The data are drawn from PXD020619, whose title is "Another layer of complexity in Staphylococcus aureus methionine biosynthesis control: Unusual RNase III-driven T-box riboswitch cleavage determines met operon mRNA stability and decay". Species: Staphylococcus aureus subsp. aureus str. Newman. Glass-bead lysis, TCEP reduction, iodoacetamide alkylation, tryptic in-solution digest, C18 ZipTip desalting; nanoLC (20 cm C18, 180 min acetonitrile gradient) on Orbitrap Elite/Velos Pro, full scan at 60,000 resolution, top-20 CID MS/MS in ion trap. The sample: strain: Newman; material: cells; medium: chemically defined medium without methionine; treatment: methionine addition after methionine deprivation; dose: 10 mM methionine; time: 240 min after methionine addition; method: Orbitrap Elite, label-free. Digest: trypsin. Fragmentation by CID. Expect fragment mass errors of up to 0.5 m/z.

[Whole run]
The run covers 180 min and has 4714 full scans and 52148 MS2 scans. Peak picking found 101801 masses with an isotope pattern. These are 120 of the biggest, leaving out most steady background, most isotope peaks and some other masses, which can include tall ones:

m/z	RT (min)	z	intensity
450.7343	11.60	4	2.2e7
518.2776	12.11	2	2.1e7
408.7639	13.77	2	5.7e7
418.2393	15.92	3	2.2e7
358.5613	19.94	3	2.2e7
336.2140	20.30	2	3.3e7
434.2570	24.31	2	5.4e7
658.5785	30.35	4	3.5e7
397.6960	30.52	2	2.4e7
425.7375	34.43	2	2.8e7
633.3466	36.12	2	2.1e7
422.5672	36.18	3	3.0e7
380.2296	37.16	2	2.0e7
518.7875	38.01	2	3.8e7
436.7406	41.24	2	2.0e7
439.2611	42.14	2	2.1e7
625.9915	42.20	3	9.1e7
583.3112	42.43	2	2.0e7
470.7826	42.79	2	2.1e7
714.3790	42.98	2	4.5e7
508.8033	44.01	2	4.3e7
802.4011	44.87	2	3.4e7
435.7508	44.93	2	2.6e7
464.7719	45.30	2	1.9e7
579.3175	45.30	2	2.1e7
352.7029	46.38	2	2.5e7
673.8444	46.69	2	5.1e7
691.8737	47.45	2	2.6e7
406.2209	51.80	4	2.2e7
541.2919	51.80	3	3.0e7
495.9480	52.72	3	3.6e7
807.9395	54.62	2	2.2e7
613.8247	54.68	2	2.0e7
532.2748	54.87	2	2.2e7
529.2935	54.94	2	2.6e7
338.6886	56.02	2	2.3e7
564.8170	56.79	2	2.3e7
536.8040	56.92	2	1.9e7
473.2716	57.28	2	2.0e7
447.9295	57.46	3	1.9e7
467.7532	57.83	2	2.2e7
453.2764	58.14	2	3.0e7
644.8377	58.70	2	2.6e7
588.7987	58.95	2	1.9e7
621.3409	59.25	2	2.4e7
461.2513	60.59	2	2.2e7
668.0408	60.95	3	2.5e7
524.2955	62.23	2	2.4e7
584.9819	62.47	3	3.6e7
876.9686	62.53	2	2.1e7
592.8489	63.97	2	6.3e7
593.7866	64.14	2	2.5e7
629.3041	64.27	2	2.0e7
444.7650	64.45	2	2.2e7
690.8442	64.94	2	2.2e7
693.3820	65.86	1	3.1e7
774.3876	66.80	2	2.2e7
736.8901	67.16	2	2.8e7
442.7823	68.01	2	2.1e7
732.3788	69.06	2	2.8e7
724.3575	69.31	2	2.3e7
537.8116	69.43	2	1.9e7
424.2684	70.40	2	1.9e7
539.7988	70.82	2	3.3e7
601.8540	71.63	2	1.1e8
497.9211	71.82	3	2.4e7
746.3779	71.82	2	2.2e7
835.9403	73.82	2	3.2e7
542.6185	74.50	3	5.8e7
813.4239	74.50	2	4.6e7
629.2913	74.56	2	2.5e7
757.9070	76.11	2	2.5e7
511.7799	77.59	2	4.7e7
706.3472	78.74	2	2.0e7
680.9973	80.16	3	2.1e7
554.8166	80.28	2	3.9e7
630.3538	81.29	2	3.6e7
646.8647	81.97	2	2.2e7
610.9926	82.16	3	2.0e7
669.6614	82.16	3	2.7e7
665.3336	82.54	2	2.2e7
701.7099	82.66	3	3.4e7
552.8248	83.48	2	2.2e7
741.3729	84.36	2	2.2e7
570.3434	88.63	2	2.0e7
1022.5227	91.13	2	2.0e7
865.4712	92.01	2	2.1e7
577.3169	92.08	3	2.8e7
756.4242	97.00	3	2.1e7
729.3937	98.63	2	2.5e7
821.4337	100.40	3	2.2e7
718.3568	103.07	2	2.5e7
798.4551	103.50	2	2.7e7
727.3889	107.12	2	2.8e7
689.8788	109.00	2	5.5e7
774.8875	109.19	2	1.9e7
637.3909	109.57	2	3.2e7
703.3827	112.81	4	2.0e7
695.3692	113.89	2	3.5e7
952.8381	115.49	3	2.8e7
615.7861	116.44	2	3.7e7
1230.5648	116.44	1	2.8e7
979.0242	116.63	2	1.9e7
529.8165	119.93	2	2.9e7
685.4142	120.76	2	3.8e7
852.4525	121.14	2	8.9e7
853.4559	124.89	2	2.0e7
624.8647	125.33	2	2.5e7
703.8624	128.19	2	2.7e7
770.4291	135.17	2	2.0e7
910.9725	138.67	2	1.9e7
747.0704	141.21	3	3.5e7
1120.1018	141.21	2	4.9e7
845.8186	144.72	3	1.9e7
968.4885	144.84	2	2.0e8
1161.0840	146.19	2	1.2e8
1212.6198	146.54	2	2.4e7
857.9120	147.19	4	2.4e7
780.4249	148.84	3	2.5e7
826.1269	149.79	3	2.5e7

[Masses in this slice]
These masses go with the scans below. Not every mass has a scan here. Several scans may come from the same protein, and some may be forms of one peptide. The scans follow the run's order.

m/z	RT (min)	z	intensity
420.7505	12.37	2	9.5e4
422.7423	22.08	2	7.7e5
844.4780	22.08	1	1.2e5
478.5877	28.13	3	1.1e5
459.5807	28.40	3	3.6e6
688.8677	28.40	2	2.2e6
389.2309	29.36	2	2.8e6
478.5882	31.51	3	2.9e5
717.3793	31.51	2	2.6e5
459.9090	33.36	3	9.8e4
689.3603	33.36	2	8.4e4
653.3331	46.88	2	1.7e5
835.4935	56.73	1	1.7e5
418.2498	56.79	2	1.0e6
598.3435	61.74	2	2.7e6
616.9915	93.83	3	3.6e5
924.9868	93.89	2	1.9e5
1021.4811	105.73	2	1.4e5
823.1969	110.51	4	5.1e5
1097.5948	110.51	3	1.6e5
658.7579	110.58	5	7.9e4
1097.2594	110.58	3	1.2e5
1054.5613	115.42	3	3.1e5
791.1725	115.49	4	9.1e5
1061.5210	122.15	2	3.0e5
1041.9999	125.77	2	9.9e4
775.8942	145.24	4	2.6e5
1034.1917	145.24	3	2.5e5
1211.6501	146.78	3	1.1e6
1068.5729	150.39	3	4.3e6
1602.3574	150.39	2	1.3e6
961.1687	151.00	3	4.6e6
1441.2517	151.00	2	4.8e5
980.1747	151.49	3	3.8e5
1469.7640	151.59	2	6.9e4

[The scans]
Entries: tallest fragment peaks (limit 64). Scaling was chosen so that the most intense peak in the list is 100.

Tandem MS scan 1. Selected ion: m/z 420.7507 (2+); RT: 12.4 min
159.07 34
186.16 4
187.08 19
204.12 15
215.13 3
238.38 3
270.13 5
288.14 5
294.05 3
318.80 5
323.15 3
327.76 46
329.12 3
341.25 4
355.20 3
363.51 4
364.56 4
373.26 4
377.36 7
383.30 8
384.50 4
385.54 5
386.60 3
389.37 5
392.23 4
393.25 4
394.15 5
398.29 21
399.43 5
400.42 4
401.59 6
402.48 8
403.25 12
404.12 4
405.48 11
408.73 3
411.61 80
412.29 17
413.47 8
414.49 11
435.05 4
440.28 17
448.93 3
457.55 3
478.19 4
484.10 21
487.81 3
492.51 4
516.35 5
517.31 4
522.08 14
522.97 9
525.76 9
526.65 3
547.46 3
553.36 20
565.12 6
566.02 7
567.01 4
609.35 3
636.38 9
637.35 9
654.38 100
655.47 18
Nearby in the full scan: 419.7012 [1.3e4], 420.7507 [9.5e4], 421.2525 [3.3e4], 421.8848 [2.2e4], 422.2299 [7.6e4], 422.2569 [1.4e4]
Fragment matches:
a2: 159.07
y1-18: 186.16
b2: 187.08
y1: 204.12
b3-18: 270.13
b3: 288.14
y2-18: 323.15
y5^2: 327.76
y2: 341.25
b4-18: 383.30
precursor-18^2: 411.61
y3: 440.28
y4: 553.36
y5-18: 636.38
y5: 654.38
y5+i: 655.47
Rank 1: SVTLVHK[Carbamidomethyl]
Confidence: moderate
Other possibilities: SVTLVH[Carbamidomethyl]K (very weak)
Positional isomers that this scan does not fully resolve.

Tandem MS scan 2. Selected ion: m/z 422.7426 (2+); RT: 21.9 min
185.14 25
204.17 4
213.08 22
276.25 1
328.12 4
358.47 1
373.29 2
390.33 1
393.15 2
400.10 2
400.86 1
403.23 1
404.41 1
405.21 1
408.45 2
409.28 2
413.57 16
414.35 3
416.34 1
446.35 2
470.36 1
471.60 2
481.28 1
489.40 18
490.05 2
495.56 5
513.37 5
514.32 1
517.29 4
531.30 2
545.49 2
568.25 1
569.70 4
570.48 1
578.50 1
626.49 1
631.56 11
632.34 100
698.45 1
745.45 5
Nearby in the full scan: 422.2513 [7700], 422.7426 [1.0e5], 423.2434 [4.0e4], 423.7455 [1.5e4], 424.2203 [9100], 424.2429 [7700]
Fragment matches:
a2: 185.14
b2: 213.08
b3: 328.12
precursor-18^2: 413.57
y4: 446.35
y5: 517.29
y6: 632.34
y7: 745.45
Rank 1: VIDAAVEK
Confidence: very strong
Other possibilities: none found

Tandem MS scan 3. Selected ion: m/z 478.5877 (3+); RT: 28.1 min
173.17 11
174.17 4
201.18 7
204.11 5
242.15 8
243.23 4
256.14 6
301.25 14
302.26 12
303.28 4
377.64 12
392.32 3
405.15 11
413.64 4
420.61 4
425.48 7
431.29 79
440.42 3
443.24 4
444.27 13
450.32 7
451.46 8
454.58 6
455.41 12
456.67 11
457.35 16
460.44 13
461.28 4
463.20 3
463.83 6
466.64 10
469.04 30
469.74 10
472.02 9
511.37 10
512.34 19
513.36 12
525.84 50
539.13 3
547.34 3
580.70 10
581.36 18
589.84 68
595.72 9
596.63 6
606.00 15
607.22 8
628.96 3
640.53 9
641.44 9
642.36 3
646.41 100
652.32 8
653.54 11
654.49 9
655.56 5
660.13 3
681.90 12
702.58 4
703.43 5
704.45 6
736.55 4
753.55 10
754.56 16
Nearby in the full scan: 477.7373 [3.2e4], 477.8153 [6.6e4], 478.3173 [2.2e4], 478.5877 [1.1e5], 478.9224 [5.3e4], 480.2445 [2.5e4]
Fragment matches:
b3: 256.14
y10^3: 431.29
y7^2: 444.27
y8^2: 525.84
b5: 547.34
y9^2: 589.84
y10^2: 646.41
y11^2: 681.90
y5: 703.43
Rank 1: AAIQYAID[Carbamidomethyl]NNRK
Confidence: moderate
Other possibilities: AAIQYAIDNNRK[Carbamidomethyl] (very weak)
Positional isomers that this scan does not fully resolve.

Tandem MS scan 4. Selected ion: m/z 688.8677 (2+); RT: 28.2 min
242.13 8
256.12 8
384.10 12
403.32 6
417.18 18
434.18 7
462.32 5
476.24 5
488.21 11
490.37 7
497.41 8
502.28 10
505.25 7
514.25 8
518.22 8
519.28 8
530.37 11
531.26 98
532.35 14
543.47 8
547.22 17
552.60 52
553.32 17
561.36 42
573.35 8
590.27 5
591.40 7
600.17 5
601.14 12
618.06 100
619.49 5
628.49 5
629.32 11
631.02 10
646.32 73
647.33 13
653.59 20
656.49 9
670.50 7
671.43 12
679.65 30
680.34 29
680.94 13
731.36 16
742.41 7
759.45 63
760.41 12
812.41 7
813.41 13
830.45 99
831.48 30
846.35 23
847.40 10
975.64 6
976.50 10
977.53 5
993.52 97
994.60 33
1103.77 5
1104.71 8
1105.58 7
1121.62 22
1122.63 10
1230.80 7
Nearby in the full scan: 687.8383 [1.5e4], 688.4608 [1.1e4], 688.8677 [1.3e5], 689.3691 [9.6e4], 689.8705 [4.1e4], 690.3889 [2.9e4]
Fragment matches:
b3: 256.12
b4: 384.10
y3: 417.18
y8-18^2: 488.21
y8^2: 497.41
y4-17: 514.25
a5: 519.28
y4: 531.26
y4+i: 532.35
b5: 547.22
y9^2: 561.36
a6: 590.27
b6-18: 600.17
y10^2: 618.06
y5-17: 629.32
y5: 646.32
y5+i: 647.33
y11^2: 653.59
precursor-18^2: 679.65
b7: 731.36
y6-17: 742.41
y6: 759.45
y6+i: 760.41
y7-18: 812.41
y7-17: 813.41
y7: 830.45
y7+i: 831.48
b8: 846.35
b8+i: 847.40
y8-17: 976.50
y8-17+i: 977.53
y8: 993.52
y8+i: 994.60
y9: 1121.62
y9+i: 1122.63
Rank 1: AAIQYAIDNNRK
Confidence: very strong
Other possibilities: none found

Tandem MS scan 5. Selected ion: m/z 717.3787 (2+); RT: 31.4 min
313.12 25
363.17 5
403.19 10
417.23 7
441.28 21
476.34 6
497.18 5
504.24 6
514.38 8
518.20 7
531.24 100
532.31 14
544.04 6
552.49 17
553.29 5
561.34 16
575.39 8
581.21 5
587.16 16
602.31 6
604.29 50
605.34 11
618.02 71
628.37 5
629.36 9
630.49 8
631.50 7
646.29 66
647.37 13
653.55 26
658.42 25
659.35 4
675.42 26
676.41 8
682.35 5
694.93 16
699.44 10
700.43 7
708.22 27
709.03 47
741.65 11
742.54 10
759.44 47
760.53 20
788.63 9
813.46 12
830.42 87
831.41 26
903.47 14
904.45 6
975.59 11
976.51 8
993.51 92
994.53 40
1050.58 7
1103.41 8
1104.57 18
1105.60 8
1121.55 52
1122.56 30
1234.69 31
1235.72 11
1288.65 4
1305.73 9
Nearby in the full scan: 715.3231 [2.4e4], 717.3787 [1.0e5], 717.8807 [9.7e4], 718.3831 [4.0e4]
Against scan 4, this peptide measures about 57.02 Da heavier. The peaks in common include that scan's y6, y7, y8, y8^2, y9, y9^2, y10^2 and y11^2. Moved by the same mass: that scan's b3 to 313.12, b4 to 441.28, b5 to 604.29, b8 to 903.47.
Fragment matches:
b3: 313.12
y3: 417.23
b4: 441.28
y8^2: 497.18
y4-17: 514.38
y4: 531.24
y4+i: 532.31
y9^2: 561.34
b5-17: 587.16
b5: 604.29
b5+i: 605.34
y10^2: 618.02
y5-18: 628.37
y5-17: 629.36
y5: 646.29
y5+i: 647.37
y11^2: 653.55
b6: 675.42
b6+i: 676.41
precursor-18^2: 708.22
y6: 759.44
y6+i: 760.53
y7-17: 813.46
y7: 830.42
y7+i: 831.41
b8: 903.47
b8+i: 904.45
y8: 993.51
y8+i: 994.53
y9-17: 1104.57
y9-17+i: 1105.60
y9: 1121.55
y9+i: 1122.56
y10: 1234.69
y10+i: 1235.72
y11-17: 1288.65
y11: 1305.73
Rank 1: [Carbamidomethyl]-AAIQYAIDNNRK
Confidence: strong
Other possibilities: none found

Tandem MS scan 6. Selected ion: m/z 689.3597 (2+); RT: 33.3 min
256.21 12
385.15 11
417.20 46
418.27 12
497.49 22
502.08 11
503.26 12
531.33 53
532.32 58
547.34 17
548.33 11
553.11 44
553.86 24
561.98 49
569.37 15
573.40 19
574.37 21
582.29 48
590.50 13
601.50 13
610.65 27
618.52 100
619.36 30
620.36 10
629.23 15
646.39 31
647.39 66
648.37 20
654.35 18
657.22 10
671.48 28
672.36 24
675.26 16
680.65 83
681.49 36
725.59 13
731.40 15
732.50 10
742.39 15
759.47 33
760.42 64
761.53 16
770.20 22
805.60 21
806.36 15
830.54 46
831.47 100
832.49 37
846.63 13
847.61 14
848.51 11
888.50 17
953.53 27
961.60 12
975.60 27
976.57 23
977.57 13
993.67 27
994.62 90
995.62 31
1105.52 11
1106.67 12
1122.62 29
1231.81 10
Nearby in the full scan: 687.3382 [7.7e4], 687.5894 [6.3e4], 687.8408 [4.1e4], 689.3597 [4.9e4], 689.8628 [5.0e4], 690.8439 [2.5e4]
Against scan 4, the neutral mass is about 0.98 Da heavier. Shared peaks include that scan's b3, b5, b7, b8 and y3.
Fragment matches:
b3: 256.21
y3: 417.20
y3+i: 418.27
y4: 532.32
b5: 547.34
y9^2: 561.98
y10^2 or b6: 618.52
y5: 647.39
y5+i: 648.37
precursor-18^2: 680.65
b7: 731.40
y6-18: 742.39
y6: 760.42
y6+i: 761.53
y7: 831.47
y7+i: 832.49
b8: 846.63
b9: 961.60
y8: 994.62
y8+i: 995.62
y9: 1122.62
Rank 1: AAIQYAIDN[Deamidated]NRK
Confidence: moderate
Other possibilities: AAIQ[Deamidated]YAIDNNRK (very weak)
Positional isomers that this scan does not fully resolve.

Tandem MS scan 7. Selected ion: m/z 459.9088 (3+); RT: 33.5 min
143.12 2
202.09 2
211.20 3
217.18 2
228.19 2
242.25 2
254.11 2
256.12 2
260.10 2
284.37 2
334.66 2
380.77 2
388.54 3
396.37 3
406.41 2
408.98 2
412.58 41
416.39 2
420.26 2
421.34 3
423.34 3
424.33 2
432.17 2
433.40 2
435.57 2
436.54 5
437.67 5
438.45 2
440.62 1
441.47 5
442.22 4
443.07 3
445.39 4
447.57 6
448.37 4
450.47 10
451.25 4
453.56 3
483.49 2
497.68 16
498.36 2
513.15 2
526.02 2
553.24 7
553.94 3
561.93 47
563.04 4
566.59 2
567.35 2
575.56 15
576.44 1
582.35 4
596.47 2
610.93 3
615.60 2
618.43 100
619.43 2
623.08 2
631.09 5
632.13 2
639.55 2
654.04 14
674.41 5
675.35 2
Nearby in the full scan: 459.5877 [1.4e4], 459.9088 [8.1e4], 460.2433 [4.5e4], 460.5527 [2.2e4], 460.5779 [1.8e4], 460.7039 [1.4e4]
Fragment matches:
b3: 256.12
y10^3: 412.58
y8^2: 497.68
y9^2: 561.93
y10^2: 618.43
y11^2: 654.04
Rank 1: AAIQ[Deamidated]YAIDNNRK
Confidence: weak
Other possibilities: AAIQYAIDNN[Deamidated]RK (very weak); AAIQYAIDN[Deamidated]NRK (very weak)
Positional isomers that this scan does not fully resolve.

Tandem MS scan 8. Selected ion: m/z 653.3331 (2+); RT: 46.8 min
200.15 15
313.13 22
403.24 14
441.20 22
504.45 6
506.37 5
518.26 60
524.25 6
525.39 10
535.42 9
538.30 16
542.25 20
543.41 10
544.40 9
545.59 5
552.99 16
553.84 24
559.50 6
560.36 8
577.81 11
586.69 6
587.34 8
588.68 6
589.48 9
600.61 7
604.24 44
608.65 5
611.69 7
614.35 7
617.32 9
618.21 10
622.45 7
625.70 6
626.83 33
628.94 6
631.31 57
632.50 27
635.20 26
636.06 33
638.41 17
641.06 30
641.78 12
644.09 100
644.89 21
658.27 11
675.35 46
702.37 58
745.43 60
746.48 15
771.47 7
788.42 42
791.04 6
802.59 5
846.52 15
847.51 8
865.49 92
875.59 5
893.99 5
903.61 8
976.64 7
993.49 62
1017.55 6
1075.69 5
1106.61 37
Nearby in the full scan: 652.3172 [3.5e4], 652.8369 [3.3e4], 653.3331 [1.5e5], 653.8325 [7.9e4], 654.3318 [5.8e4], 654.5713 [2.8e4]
Relative to scan 5, this peptide measures about 128.09 Da lighter. Recurring here: that scan's b3, b4, b5, b6 and b8. Shifted by that mass: that scan's y4 to 403.24 (y3 here), y5 to 518.26 (y4 here), y6 to 631.31 (y5 here), y7 to 702.37 (y6 here), y8 to 865.49 (y7 here).
Fragment matches:
b2: 200.15
b3: 313.13
y3: 403.24
b4: 441.20
y4: 518.26
y9^2: 553.84
b5-17: 587.34
y10^2: 589.48
b5: 604.24
y5-17: 614.35
y5: 631.31
y5+i: 632.50
precursor-18^2: 644.09
b6-17: 658.27
b6: 675.35
y6: 702.37
b7-17: 771.47
b7: 788.42
y7: 865.49
b8: 903.61
y8: 993.49
b9: 1017.55
y9: 1106.61
Rank 1: [Carbamidomethyl]-AAIQYAIDNNR
Confidence: moderate
Other possibilities: none found

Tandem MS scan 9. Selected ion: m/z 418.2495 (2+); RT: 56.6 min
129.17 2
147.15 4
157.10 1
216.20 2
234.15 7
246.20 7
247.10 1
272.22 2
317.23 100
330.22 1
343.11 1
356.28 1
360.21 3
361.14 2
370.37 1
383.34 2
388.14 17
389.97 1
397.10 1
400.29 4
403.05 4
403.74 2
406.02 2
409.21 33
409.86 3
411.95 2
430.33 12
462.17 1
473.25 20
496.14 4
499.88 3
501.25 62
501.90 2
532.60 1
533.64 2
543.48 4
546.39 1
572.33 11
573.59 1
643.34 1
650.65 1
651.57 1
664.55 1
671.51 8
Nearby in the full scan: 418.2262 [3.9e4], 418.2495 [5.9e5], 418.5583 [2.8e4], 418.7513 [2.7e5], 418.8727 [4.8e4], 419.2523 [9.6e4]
Fragment matches:
y1: 147.15
y2: 246.20
y5^2: 272.22
y3: 317.23
b3-18: 388.14
precursor-18^2: 409.21
y4: 430.33
b4-18: 501.25
y5: 543.48
b5-18: 572.33
b6-18: 671.51
Rank 1: EYLIAVK
Confidence: strong
Other possibilities: none found

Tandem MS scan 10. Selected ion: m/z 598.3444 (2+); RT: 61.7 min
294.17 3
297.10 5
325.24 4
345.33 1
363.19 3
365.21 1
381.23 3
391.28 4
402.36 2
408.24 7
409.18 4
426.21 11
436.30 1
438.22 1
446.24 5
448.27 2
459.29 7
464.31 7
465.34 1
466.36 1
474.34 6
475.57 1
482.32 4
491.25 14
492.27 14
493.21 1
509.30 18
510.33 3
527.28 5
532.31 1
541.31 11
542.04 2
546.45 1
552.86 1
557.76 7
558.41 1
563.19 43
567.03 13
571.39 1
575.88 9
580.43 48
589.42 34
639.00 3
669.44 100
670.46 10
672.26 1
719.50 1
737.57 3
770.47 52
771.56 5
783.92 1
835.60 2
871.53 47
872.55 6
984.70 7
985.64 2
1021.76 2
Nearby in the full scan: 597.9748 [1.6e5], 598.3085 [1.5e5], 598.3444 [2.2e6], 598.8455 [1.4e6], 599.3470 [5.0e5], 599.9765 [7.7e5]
Fragment matches:
b3: 325.24
b4-18: 408.24
b4: 426.21
y5: 459.29
b5-18: 509.30
b5: 527.28
y11^2: 541.31
precursor-18^2: 589.42
y7: 669.44
y7+i: 670.46
b7: 737.57
y8: 770.47
y8+i: 771.56
y9: 871.53
y9+i: 872.55
y10: 984.70
y10+i: 985.64
Rank 1: [Carbamidomethyl]-GPLTTPIGGGIR
Confidence: moderate
Other possibilities: none found

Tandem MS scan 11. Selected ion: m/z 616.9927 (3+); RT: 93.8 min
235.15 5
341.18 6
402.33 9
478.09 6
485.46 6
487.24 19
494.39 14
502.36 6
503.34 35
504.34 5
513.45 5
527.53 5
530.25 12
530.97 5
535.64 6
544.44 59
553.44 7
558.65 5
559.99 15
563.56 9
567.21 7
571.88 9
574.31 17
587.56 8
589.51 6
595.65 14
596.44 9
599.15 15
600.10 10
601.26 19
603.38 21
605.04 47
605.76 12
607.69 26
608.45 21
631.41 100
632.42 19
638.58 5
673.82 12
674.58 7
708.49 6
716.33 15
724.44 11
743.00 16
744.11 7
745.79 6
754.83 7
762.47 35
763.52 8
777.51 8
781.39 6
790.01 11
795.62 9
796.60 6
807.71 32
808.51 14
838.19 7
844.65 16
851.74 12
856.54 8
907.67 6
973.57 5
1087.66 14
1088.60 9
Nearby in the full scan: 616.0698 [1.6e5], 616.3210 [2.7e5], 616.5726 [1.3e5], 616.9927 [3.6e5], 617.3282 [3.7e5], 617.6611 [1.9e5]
Fragment matches:
b3: 341.18
y3: 402.33
y9-18^2: 494.39
y4: 503.34
y4+i: 504.34
b9^2: 544.44
y5: 574.31
b5: 603.38
y6: 631.41
y6+i: 632.42
b11^2: 638.58
b12^2: 673.82
b13^2: 724.44
y13^2: 754.83
y7: 762.47
y7+i: 763.52
b14^2: 781.39
b15^2: 838.19
b7: 844.65
b9: 1087.66
b9+i: 1088.60
Rank 1: KVIDFLQNEMGATNIR
Confidence: very strong
Other possibilities: none found

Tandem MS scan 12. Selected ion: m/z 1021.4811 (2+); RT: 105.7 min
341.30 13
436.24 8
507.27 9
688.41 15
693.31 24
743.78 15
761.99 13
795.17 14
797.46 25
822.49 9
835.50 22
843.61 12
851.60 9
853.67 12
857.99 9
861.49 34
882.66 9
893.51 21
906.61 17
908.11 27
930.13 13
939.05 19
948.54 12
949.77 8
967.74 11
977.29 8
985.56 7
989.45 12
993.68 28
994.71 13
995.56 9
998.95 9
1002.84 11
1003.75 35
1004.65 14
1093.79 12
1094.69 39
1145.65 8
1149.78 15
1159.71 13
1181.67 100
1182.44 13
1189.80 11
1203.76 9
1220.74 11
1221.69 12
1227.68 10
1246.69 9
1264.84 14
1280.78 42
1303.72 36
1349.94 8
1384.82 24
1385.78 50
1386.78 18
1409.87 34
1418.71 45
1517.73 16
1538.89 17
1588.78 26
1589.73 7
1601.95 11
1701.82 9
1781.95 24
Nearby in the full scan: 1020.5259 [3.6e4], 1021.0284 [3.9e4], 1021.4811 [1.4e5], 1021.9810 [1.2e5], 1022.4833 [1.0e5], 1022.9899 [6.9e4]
Fragment matches:
y6: 688.41
y7: 835.50
b8-18: 843.61
b8: 861.49
y17-18^2: 882.66
y8: 906.61
b9: 948.54
y9: 993.68
y9+i: 994.71
y10: 1094.69
y11: 1181.67
y12: 1280.78
y13: 1409.87
y14: 1538.89
y17: 1781.95
Rank 1: LM[Oxidation]DGAEEVSTSAFADELIK
Confidence: very strong
Other possibilities: none found

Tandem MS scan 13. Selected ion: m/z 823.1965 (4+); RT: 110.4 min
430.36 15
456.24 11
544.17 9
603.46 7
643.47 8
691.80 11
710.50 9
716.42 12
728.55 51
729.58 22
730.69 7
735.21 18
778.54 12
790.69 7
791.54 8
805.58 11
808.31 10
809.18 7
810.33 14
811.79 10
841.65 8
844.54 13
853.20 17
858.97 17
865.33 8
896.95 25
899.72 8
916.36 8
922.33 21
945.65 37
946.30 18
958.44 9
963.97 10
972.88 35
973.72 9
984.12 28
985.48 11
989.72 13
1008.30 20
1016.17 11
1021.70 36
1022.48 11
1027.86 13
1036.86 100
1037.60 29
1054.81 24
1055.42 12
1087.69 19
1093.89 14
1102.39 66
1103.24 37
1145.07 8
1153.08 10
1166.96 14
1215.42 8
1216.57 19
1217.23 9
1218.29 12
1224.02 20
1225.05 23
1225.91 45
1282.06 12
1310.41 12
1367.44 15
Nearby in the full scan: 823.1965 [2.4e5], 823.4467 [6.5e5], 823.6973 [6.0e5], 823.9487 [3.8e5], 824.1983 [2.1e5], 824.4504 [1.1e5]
Relative to scan 11, the neutral mass is about 1440.80 Da heavier. The peaks in common include scan 11's b5, b7 and b9.
Fragment matches:
y4: 430.36
b4: 456.24
y11^2 or b9^2: 544.17
b5: 603.46
y20^3: 691.80
y7-18: 710.50
b6: 716.42
y7: 728.55
y7+i: 729.58
y8: 841.65
b7: 844.54
y24^3: 858.97
y16^2: 865.33
b16^2: 916.36
y17^2: 922.33
y26^3: 945.65
b8: 958.44
y18^2: 972.88
y27^3: 984.12
y10: 985.48
b17^2: 989.72
y19^2: 1008.30
y28^3: 1021.70
y20^2: 1036.86
y29^3: 1054.81
b9: 1087.69
y21^2: 1102.39
b20^2: 1153.08
y22^2: 1166.96
y23^2: 1224.02
b22^2: 1225.05
b23^2: 1282.06
b24^2: 1310.41
Rank 1: KVIDFLQNEMGATNIRFPETSGIGIKPVSK
Confidence: very strong
Other possibilities: none found

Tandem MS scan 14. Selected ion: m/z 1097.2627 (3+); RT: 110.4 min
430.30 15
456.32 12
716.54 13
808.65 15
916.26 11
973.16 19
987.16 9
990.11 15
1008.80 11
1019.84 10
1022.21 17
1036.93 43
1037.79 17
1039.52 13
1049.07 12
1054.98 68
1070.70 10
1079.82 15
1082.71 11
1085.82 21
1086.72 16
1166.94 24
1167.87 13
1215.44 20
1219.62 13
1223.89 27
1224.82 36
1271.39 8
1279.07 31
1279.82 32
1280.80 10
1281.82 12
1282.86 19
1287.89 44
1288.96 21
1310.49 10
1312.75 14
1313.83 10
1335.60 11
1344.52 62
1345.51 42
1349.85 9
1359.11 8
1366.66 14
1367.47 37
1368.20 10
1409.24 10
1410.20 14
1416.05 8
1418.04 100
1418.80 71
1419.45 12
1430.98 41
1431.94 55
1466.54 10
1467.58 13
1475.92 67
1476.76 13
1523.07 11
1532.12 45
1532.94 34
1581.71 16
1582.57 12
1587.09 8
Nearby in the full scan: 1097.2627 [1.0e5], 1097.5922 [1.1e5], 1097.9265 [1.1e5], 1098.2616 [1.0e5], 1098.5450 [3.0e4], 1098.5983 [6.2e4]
The same neutral mass as scan 13, at another charge and at about the same time. The peaks in common include that scan's b22^2, b23^2, b24^2, y4, y20^2, y22^2, y23^2 and y29^3.
Fragment matches:
y4: 430.30
b4: 456.32
b6: 716.54
y15^2: 808.65
b16^2: 916.26
b28^3: 1019.84
y20^2: 1036.93
y29^3: 1054.98
y22^2: 1166.94
y23^2: 1223.89
b22^2: 1224.82
b23^2: 1281.82
y24^2: 1287.89
b24^2: 1310.49
y13: 1312.75
y13+i: 1313.83
y25^2: 1344.52
b25^2: 1366.66
y26^2: 1418.04
b26^2: 1430.98
y28^2: 1532.12
y29^2: 1581.71
Rank 1: KVIDFLQNEMGATNIRFPETSGIGIKPVSK
Confidence: very strong
Other possibilities: none found

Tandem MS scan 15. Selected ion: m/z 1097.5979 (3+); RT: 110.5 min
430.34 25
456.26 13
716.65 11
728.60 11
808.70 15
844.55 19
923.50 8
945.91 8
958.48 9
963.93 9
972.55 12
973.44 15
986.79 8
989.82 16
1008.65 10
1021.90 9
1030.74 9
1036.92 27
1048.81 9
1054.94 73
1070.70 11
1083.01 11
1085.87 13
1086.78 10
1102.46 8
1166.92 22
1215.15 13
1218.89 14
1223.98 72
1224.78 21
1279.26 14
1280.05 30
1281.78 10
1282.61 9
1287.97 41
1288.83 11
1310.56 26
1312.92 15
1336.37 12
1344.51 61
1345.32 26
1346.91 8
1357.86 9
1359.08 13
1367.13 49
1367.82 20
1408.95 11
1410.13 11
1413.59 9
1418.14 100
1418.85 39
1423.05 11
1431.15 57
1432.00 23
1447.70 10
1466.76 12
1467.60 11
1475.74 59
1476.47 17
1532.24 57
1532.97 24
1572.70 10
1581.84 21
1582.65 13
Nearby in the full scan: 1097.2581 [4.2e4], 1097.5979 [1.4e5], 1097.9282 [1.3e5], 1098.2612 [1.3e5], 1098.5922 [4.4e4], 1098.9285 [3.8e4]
Relative to scan 14, the neutral mass is about 1.01 Da heavier. The peaks in common include that scan's y15^2, y23^2, y24^2, y25^2, y26^2, y28^2, y29^2 and y29^3.
Fragment matches:
y4: 430.34
b4: 456.26
y7: 728.60
y15^2: 808.70
b7: 844.55
b8: 958.48
y18^2: 973.44
y19^2: 1008.65
y29^3: 1054.94
y21^2: 1102.46
y23^2: 1223.98
y24^2: 1287.97
b24^2: 1310.56
y13: 1312.92
y25^2: 1344.51
b25^2: 1367.13
y26^2: 1418.14
b26^2: 1431.15
b13: 1447.70
y27^2: 1475.74
y28^2: 1532.24
b29^2 or y29-18^2: 1572.70
y29^2: 1581.84
Rank 1: KVIDFLQNEMGATN[Deamidated]IRFPETSGIGIKPVSK
Confidence: strong
Other possibilities: none found

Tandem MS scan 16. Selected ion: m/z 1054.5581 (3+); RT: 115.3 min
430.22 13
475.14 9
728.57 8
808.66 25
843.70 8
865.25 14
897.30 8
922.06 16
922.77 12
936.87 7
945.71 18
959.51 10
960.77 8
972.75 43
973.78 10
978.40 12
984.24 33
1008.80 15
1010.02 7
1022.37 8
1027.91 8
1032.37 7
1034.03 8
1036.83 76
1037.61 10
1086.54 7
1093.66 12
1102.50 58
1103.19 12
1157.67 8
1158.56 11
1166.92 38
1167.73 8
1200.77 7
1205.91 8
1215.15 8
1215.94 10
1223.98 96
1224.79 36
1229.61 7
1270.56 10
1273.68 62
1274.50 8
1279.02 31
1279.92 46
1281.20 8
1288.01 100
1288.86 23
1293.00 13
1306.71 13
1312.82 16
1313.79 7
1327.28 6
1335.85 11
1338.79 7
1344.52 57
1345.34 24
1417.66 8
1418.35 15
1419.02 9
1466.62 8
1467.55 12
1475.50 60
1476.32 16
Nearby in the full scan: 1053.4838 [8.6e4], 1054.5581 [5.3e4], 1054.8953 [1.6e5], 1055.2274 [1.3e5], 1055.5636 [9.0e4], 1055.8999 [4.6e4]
Compared with scan 13, the neutral mass is about 128.10 Da lighter. The peaks in common include that scan's y17^2, y18^2, y20^2, y21^2, y22^2, y23^2, y26^3 and y27^3. Shifted by that mass: scan 13's b5 to 475.14 (b4 here), b9 to 959.51 (b8 here).
Fragment matches:
y4: 430.22
b4: 475.14
y7: 728.57
y15^2: 808.66
y16^2: 865.25
y17^2: 922.06
y26^3: 945.71
b8: 959.51
y18^2: 972.75
y27^3: 984.24
y20^2: 1036.83
y11: 1086.54
y21^2: 1102.50
y22-18^2: 1157.67
y22^2: 1166.92
b11-18: 1200.77
y12: 1215.94
y23^2: 1223.98
y24^2: 1288.01
y13: 1312.82
y13+i: 1313.79
y25^2: 1344.52
y26^2: 1417.66
y27^2: 1475.50
Rank 1: VIDFLQNEMGATNIRFPETSGIGIKPVSK
Confidence: very strong
Other possibilities: none found

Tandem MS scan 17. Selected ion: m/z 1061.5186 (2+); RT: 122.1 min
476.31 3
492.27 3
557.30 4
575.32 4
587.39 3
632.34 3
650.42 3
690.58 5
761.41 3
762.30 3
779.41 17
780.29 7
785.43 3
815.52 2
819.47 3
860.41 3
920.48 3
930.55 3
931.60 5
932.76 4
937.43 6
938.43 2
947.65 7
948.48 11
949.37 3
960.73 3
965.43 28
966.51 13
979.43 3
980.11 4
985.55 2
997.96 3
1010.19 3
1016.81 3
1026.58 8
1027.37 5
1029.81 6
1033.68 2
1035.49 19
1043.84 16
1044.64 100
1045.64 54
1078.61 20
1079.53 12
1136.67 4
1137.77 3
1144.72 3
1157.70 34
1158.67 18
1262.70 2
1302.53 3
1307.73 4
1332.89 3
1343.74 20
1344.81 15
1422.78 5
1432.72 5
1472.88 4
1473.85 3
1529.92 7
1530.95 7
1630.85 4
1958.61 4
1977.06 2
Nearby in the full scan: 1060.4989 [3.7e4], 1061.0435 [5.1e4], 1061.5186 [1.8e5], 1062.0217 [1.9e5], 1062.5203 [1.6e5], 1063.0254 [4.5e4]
Fragment matches:
y4: 476.31
b4: 492.27
b5-18: 575.32
b6-18: 632.34
b6: 650.42
y6: 690.58
b7-18: 761.41
b7: 779.41
b7+i: 780.29
y7: 819.47
y8-17: 930.55
a8: 937.43
y8: 947.65
b8-17: 948.48
b8-17+i: 949.37
b8: 965.43
b8+i: 966.51
y9-18: 1026.58
y9: 1044.64
y9+i: 1045.64
b9: 1078.61
b9+i: 1079.53
y10: 1157.70
y10+i: 1158.67
y11: 1343.74
y11+i: 1344.81
b12: 1432.72
y12: 1472.88
y12+i: 1473.85
y13: 1529.92
y13+i: 1530.95
y14: 1630.85
y17-17: 1977.06
Rank 1: [Carbamidomethyl]-AFDTTGEWLPQETLDTIK
Confidence: strong
Other possibilities: none found

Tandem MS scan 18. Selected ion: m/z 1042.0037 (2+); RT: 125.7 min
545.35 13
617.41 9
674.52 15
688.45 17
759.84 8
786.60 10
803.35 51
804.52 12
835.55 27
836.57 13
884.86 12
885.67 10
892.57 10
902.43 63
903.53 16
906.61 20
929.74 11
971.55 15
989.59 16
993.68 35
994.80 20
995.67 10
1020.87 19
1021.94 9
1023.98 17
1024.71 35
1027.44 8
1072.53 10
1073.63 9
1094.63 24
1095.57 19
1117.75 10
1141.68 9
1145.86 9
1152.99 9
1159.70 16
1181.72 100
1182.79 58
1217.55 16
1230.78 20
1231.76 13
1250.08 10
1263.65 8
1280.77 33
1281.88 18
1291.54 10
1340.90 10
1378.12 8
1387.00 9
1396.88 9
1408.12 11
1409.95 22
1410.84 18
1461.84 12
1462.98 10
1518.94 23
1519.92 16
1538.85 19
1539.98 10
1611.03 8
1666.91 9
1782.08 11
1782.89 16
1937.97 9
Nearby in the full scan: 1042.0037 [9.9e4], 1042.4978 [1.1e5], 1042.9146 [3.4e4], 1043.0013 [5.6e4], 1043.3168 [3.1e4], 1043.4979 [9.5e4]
Against scan 12, the neutral mass is about 41.05 Da heavier. Recurring here: scan 12's y7, y8, y9, y10, y11, y12, y13 and y14. Moved by the same mass: scan 12's b8 to 902.43, b9 to 989.59.
Fragment matches:
b5: 545.35
y5: 617.41
b6: 674.52
y6: 688.45
b7: 803.35
b7+i: 804.52
y7: 835.55
y7+i: 836.57
b8: 902.43
b8+i: 903.53
y8: 906.61
b9-18: 971.55
b9: 989.59
y9: 993.68
y9+i: 994.80
b10-18: 1072.53
y10: 1094.63
y10+i: 1095.57
y11: 1181.72
y11+i: 1182.79
y12: 1280.77
y12+i: 1281.88
y13: 1409.95
y13+i: 1410.84
y14: 1538.85
y14+i: 1539.98
y16: 1666.91
Rank 1: [Carbamidomethyl]-LMDGAEEVSTSAFADELIK
Confidence: moderate
Other possibilities: none found

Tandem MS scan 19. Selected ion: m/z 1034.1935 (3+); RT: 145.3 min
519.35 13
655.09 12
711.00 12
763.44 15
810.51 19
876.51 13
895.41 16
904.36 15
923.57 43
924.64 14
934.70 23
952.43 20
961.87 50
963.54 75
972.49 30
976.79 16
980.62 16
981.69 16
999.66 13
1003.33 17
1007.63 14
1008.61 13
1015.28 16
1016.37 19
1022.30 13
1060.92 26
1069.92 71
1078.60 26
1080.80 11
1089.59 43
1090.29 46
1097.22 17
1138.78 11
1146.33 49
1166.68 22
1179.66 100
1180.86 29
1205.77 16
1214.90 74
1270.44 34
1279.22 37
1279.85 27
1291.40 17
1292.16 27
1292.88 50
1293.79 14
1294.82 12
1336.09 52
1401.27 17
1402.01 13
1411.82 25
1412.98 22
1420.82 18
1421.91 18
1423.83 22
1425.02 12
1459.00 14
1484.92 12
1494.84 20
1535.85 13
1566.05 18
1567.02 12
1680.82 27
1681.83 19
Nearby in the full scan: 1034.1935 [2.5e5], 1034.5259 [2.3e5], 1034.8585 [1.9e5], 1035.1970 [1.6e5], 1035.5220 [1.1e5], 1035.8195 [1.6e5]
Fragment matches:
y5: 519.35
y13^2: 711.00
y7: 763.44
b7: 810.51
y8: 876.51
y17^2: 904.36
b8: 923.57
b8+i: 924.64
y25^3: 934.70
b17^2: 961.87
y9: 963.54
y26^3: 972.49
b9: 980.62
b19^2: 1069.92
y10: 1078.60
y20^2: 1089.59
y21^2: 1146.33
b10: 1166.68
y11: 1179.66
y22-18^2: 1205.77
y22^2: 1214.90
y23^2: 1279.22
y12: 1292.88
y12+i: 1293.79
y24^2: 1336.09
y25^2: 1401.27
y13: 1420.82
y13+i: 1421.91
b12: 1423.83
b12+i: 1425.02
b13: 1494.84
y14: 1535.85
b15: 1680.82
b15+i: 1681.83
Rank 1: SVLMLEHLGWQEAADKITDSIEDTIASK
Confidence: very strong
Other possibilities: none found

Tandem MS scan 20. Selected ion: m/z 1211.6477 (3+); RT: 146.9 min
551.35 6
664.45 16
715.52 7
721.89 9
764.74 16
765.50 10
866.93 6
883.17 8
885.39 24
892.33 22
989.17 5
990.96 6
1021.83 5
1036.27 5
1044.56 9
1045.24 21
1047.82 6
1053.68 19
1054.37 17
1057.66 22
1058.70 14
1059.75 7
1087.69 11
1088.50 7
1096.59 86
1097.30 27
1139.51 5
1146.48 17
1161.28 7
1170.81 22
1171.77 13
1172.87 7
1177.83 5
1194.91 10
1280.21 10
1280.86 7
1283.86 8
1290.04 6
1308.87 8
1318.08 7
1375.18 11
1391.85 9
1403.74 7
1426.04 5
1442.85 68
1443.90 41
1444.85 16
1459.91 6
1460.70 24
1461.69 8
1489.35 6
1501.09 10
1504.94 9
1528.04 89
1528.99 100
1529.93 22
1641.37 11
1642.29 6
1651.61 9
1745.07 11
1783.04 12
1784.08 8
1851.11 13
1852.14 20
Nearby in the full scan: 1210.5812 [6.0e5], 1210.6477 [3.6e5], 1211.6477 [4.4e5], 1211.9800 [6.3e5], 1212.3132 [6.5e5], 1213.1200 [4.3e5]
Fragment matches:
y6: 715.52
b14^2: 721.89
y14^2: 764.74
b17-18^2: 883.17
y8: 885.39
b17^2: 892.33
y18^2: 990.96
y19^2: 1047.82
b20^2: 1053.68
y10: 1057.66
y10+i: 1058.70
y20^2: 1096.59
y11: 1170.81
y11+i: 1171.77
y12: 1283.86
b26^2: 1375.18
b14: 1442.85
b14+i: 1443.90
b28^2: 1459.91
y14: 1528.04
b17: 1783.04
b17+i: 1784.08
y17: 1851.11
Rank 1: TAEKITQGTEGLNVPNEPIIPFIIGDGIGPDIWK
Confidence: strong
Other possibilities: none found

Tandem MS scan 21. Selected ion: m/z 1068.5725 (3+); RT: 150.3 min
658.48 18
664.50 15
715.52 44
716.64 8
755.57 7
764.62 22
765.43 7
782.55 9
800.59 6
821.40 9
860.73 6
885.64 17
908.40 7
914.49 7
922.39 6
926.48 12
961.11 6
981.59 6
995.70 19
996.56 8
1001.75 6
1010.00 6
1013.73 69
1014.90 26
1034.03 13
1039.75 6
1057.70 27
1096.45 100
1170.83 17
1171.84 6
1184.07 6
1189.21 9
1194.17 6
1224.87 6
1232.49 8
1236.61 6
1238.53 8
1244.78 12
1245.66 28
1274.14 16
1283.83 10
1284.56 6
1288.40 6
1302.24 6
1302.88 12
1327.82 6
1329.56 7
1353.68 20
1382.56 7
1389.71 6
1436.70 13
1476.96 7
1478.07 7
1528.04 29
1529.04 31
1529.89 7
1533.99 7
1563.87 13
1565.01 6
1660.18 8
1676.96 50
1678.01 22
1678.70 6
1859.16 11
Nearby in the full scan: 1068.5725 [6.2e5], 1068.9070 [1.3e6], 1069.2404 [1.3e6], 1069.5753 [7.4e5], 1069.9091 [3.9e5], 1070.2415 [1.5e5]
Compared with scan 20, this peptide measures about 429.23 Da lighter. Shared peaks include that scan's y6, y8, y10, y11, y12, y14, y14^2 and y20^2. Moved by the same mass, divided by the ion's charge: that scan's b14 to 1013.73 (b10 here), b17 to 1353.68 (b13 here), b28^2 to 1245.66 (b24^2 here).
Fragment matches:
y5: 658.48
y6: 715.52
y6+i: 716.64
y14^2: 764.62
b15^2 or b8-18: 782.55
b8: 800.59
y15^2: 821.40
y8: 885.64
b9: 914.49
y17^2: 926.48
b18^2: 961.11
b10-18: 995.70
b10-18+i: 996.56
b10: 1013.73
b10+i: 1014.90
y10-18: 1039.75
y10: 1057.70
y20^2: 1096.45
y11: 1170.83
y11+i: 1171.84
b12: 1224.87
b24^2: 1245.66
b25^2: 1274.14
y12: 1283.83
b13: 1353.68
b28^2: 1436.70
y14: 1528.04
b29^2: 1529.04
b15: 1563.87
b15+i: 1565.01
b16: 1676.96
b16+i: 1678.01
Rank 1: ITQGTEGLNVPNEPIIPFIIGDGIGPDIWK
Confidence: strong
Other possibilities: none found

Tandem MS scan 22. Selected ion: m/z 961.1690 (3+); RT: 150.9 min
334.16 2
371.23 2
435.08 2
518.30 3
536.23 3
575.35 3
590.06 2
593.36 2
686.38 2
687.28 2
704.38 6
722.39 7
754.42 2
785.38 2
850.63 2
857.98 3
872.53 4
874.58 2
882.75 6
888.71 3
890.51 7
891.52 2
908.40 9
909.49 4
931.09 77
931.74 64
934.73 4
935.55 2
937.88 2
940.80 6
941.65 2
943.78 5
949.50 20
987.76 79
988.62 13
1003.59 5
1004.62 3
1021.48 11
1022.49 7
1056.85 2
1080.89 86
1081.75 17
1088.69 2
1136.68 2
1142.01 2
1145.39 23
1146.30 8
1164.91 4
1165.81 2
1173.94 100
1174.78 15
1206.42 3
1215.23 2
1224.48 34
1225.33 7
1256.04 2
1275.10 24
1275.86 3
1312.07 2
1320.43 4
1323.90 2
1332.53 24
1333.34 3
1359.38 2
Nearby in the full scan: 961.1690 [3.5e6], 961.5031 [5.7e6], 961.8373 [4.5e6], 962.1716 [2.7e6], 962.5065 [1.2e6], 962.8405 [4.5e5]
Fragment matches:
b3: 334.16
b4: 435.08
b5-18: 518.30
b5: 536.23
b6-18: 575.35
b6: 593.36
b7-18: 704.38
b7: 722.39
b8-18: 890.51
b8-18+i: 891.52
b8: 908.40
b8+i: 909.49
y16^2: 931.09
y17^2: 987.76
b9-18: 1003.59
b9-18+i: 1004.62
b9: 1021.48
b9+i: 1022.49
y18^2: 1080.89
b19^2: 1088.69
y19^2: 1145.39
y20^2: 1173.94
y21^2: 1224.48
y22^2: 1275.10
y23^2: 1332.53
Rank 1: AFDTTGEWLPQETLDTIKEYLIAVK
Confidence: strong
Other possibilities: none found

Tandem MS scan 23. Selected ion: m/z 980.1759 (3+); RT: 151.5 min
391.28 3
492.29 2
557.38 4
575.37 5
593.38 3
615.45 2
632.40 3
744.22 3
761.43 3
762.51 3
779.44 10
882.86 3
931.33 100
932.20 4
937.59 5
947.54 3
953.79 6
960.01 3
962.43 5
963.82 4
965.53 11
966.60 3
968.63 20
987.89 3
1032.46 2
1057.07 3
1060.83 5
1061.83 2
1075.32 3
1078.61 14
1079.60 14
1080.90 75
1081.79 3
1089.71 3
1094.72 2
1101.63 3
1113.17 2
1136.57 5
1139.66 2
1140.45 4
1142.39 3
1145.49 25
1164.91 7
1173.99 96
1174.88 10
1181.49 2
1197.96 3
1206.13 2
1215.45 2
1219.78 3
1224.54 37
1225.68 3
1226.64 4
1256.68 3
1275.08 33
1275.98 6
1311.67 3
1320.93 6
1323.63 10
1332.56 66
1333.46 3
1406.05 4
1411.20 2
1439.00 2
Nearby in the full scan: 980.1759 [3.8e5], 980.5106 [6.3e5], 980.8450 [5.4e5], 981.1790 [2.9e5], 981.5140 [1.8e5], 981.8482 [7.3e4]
Against scan 22, the neutral mass is about 57.02 Da heavier. The peaks in common include scan 22's y16^2, y17^2, y18^2, y19^2, y20^2, y21^2, y22^2 and y23^2. Shifted by that mass: scan 22's b3 to 391.28, b4 to 492.29, b5 to 593.38, b7 to 779.44, b8 to 965.53.
Fragment matches:
b3: 391.28
b4: 492.29
b5-18: 575.37
b5: 593.38
b6-18: 632.40
b7-18: 761.43
b7: 779.44
y16^2: 931.33
b8-18: 947.54
y8: 963.82
b8: 965.53
b8+i: 966.60
y17^2: 987.89
b9: 1078.61
y18^2: 1080.90
y19^2: 1145.49
y20^2: 1173.99
y21^2: 1224.54
y22^2: 1275.08
y23-18^2 or y23-17^2: 1323.63
y23^2: 1332.56
Rank 1: [Carbamidomethyl]-AFDTTGEWLPQETLDTIKEYLIAVK
Confidence: moderate
Other possibilities: none found

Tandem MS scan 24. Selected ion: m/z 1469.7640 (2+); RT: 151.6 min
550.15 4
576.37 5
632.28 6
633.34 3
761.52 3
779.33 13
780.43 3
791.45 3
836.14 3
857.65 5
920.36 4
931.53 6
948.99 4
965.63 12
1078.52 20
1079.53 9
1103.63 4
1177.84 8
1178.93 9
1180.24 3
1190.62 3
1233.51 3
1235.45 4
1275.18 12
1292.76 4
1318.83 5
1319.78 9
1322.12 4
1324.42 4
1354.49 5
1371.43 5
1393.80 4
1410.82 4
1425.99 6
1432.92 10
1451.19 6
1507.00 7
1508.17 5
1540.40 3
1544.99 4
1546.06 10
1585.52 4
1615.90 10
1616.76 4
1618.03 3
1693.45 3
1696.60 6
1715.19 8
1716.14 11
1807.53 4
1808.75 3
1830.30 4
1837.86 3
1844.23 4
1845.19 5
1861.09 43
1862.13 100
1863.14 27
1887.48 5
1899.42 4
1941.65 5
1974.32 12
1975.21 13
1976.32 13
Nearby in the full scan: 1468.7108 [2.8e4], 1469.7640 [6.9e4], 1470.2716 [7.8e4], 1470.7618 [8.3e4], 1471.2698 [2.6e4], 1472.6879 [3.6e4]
Fragment matches:
b6-18: 632.28
b6-18+i: 633.34
b7-18: 761.52
b7: 779.33
b7+i: 780.43
b8: 965.63
b9: 1078.52
b9+i: 1079.53
y10: 1177.84
y22^2: 1275.18
y11: 1292.76
b12: 1432.92
y13: 1507.00
y13+i: 1508.17
y14-18: 1618.03
y16-17: 1844.23
y16-17+i: 1845.19
y16: 1861.09
y17: 1974.32
y17+i: 1975.21
Rank 1: [Carbamidomethyl]-AFDTTGEWLPQETLDTIKEYLIAVK
Confidence: weak
Other possibilities: none found

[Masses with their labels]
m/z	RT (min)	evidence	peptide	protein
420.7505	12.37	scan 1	SVTLVHK[Carbamidomethyl] (uncertain)	icd, if the peptide is right
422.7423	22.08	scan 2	VIDAAVEK	icd
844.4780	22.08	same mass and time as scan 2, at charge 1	VIDAAVEK	icd
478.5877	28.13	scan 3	AAIQYAID[Carbamidomethyl]NNRK (uncertain)	icd, if the peptide is right
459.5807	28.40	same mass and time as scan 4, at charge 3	AAIQYAIDNNRK	icd
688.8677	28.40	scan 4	AAIQYAIDNNRK	icd
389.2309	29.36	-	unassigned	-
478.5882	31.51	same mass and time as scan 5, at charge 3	[Carbamidomethyl]-AAIQYAIDNNRK	icd
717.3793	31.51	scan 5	[Carbamidomethyl]-AAIQYAIDNNRK	icd
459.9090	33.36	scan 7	AAIQ[Deamidated]YAIDNNRK (only a guess)	icd, if the peptide is right
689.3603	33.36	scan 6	AAIQYAIDN[Deamidated]NRK (site uncertain)	icd
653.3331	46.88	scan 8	[Carbamidomethyl]-AAIQYAIDNNR (uncertain)	icd, if the peptide is right
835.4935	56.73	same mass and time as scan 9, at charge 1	EYLIAVK	icd
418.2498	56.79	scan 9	EYLIAVK	icd
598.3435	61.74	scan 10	[Carbamidomethyl]-GPLTTPIGGGIR (uncertain)	icd, if the peptide is right
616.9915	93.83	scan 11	KVIDFLQNEMGATNIR	icd
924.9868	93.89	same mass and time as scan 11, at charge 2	KVIDFLQNEMGATNIR	icd
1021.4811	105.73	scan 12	LM[Oxidation]DGAEEVSTSAFADELIK	icd
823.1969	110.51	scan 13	KVIDFLQNEMGATNIRFPETSGIGIKPVSK	icd
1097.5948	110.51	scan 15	KVIDFLQNEMGATN[Deamidated]IRFPETSGIGIKPVSK	icd
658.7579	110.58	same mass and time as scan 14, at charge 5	KVIDFLQNEMGATNIRFPETSGIGIKPVSK	icd
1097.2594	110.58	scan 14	KVIDFLQNEMGATNIRFPETSGIGIKPVSK	icd
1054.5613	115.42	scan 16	VIDFLQNEMGATNIRFPETSGIGIKPVSK	icd
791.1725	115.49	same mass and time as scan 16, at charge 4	VIDFLQNEMGATNIRFPETSGIGIKPVSK	icd
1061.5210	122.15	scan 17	[Carbamidomethyl]-AFDTTGEWLPQETLDTIK	icd
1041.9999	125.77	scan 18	[Carbamidomethyl]-LMDGAEEVSTSAFADELIK (uncertain)	icd, if the peptide is right
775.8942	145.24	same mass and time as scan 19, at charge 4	SVLMLEHLGWQEAADKITDSIEDTIASK	icd
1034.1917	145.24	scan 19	SVLMLEHLGWQEAADKITDSIEDTIASK	icd
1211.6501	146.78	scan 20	TAEKITQGTEGLNVPNEPIIPFIIGDGIGPDIWK	icd
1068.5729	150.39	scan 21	ITQGTEGLNVPNEPIIPFIIGDGIGPDIWK	icd
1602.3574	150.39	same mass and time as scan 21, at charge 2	ITQGTEGLNVPNEPIIPFIIGDGIGPDIWK	icd
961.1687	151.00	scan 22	AFDTTGEWLPQETLDTIKEYLIAVK	icd
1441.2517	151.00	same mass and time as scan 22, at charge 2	AFDTTGEWLPQETLDTIKEYLIAVK	icd
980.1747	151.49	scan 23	[Carbamidomethyl]-AFDTTGEWLPQETLDTIKEYLIAVK (uncertain)	icd, if the peptide is right
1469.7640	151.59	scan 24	[Carbamidomethyl]-AFDTTGEWLPQETLDTIKEYLIAVK (only a guess)	icd, if the peptide is right

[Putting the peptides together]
- Scans 2, 4, 5, 6, 9, 11, 12, 13, 14, 15, 16, 17, 19, 20, 21 and 22: 12 peptides of Isocitrate dehydrogenase [NADP] (icd, P65099). These scans cover residues 2-35, 40-47, 66-90, 164-193, 202-213, 365-392 and 401-419 of its 422 residues. Scans 1, 3, 7, 8, 10, 18, 23 and 24 may belong here too.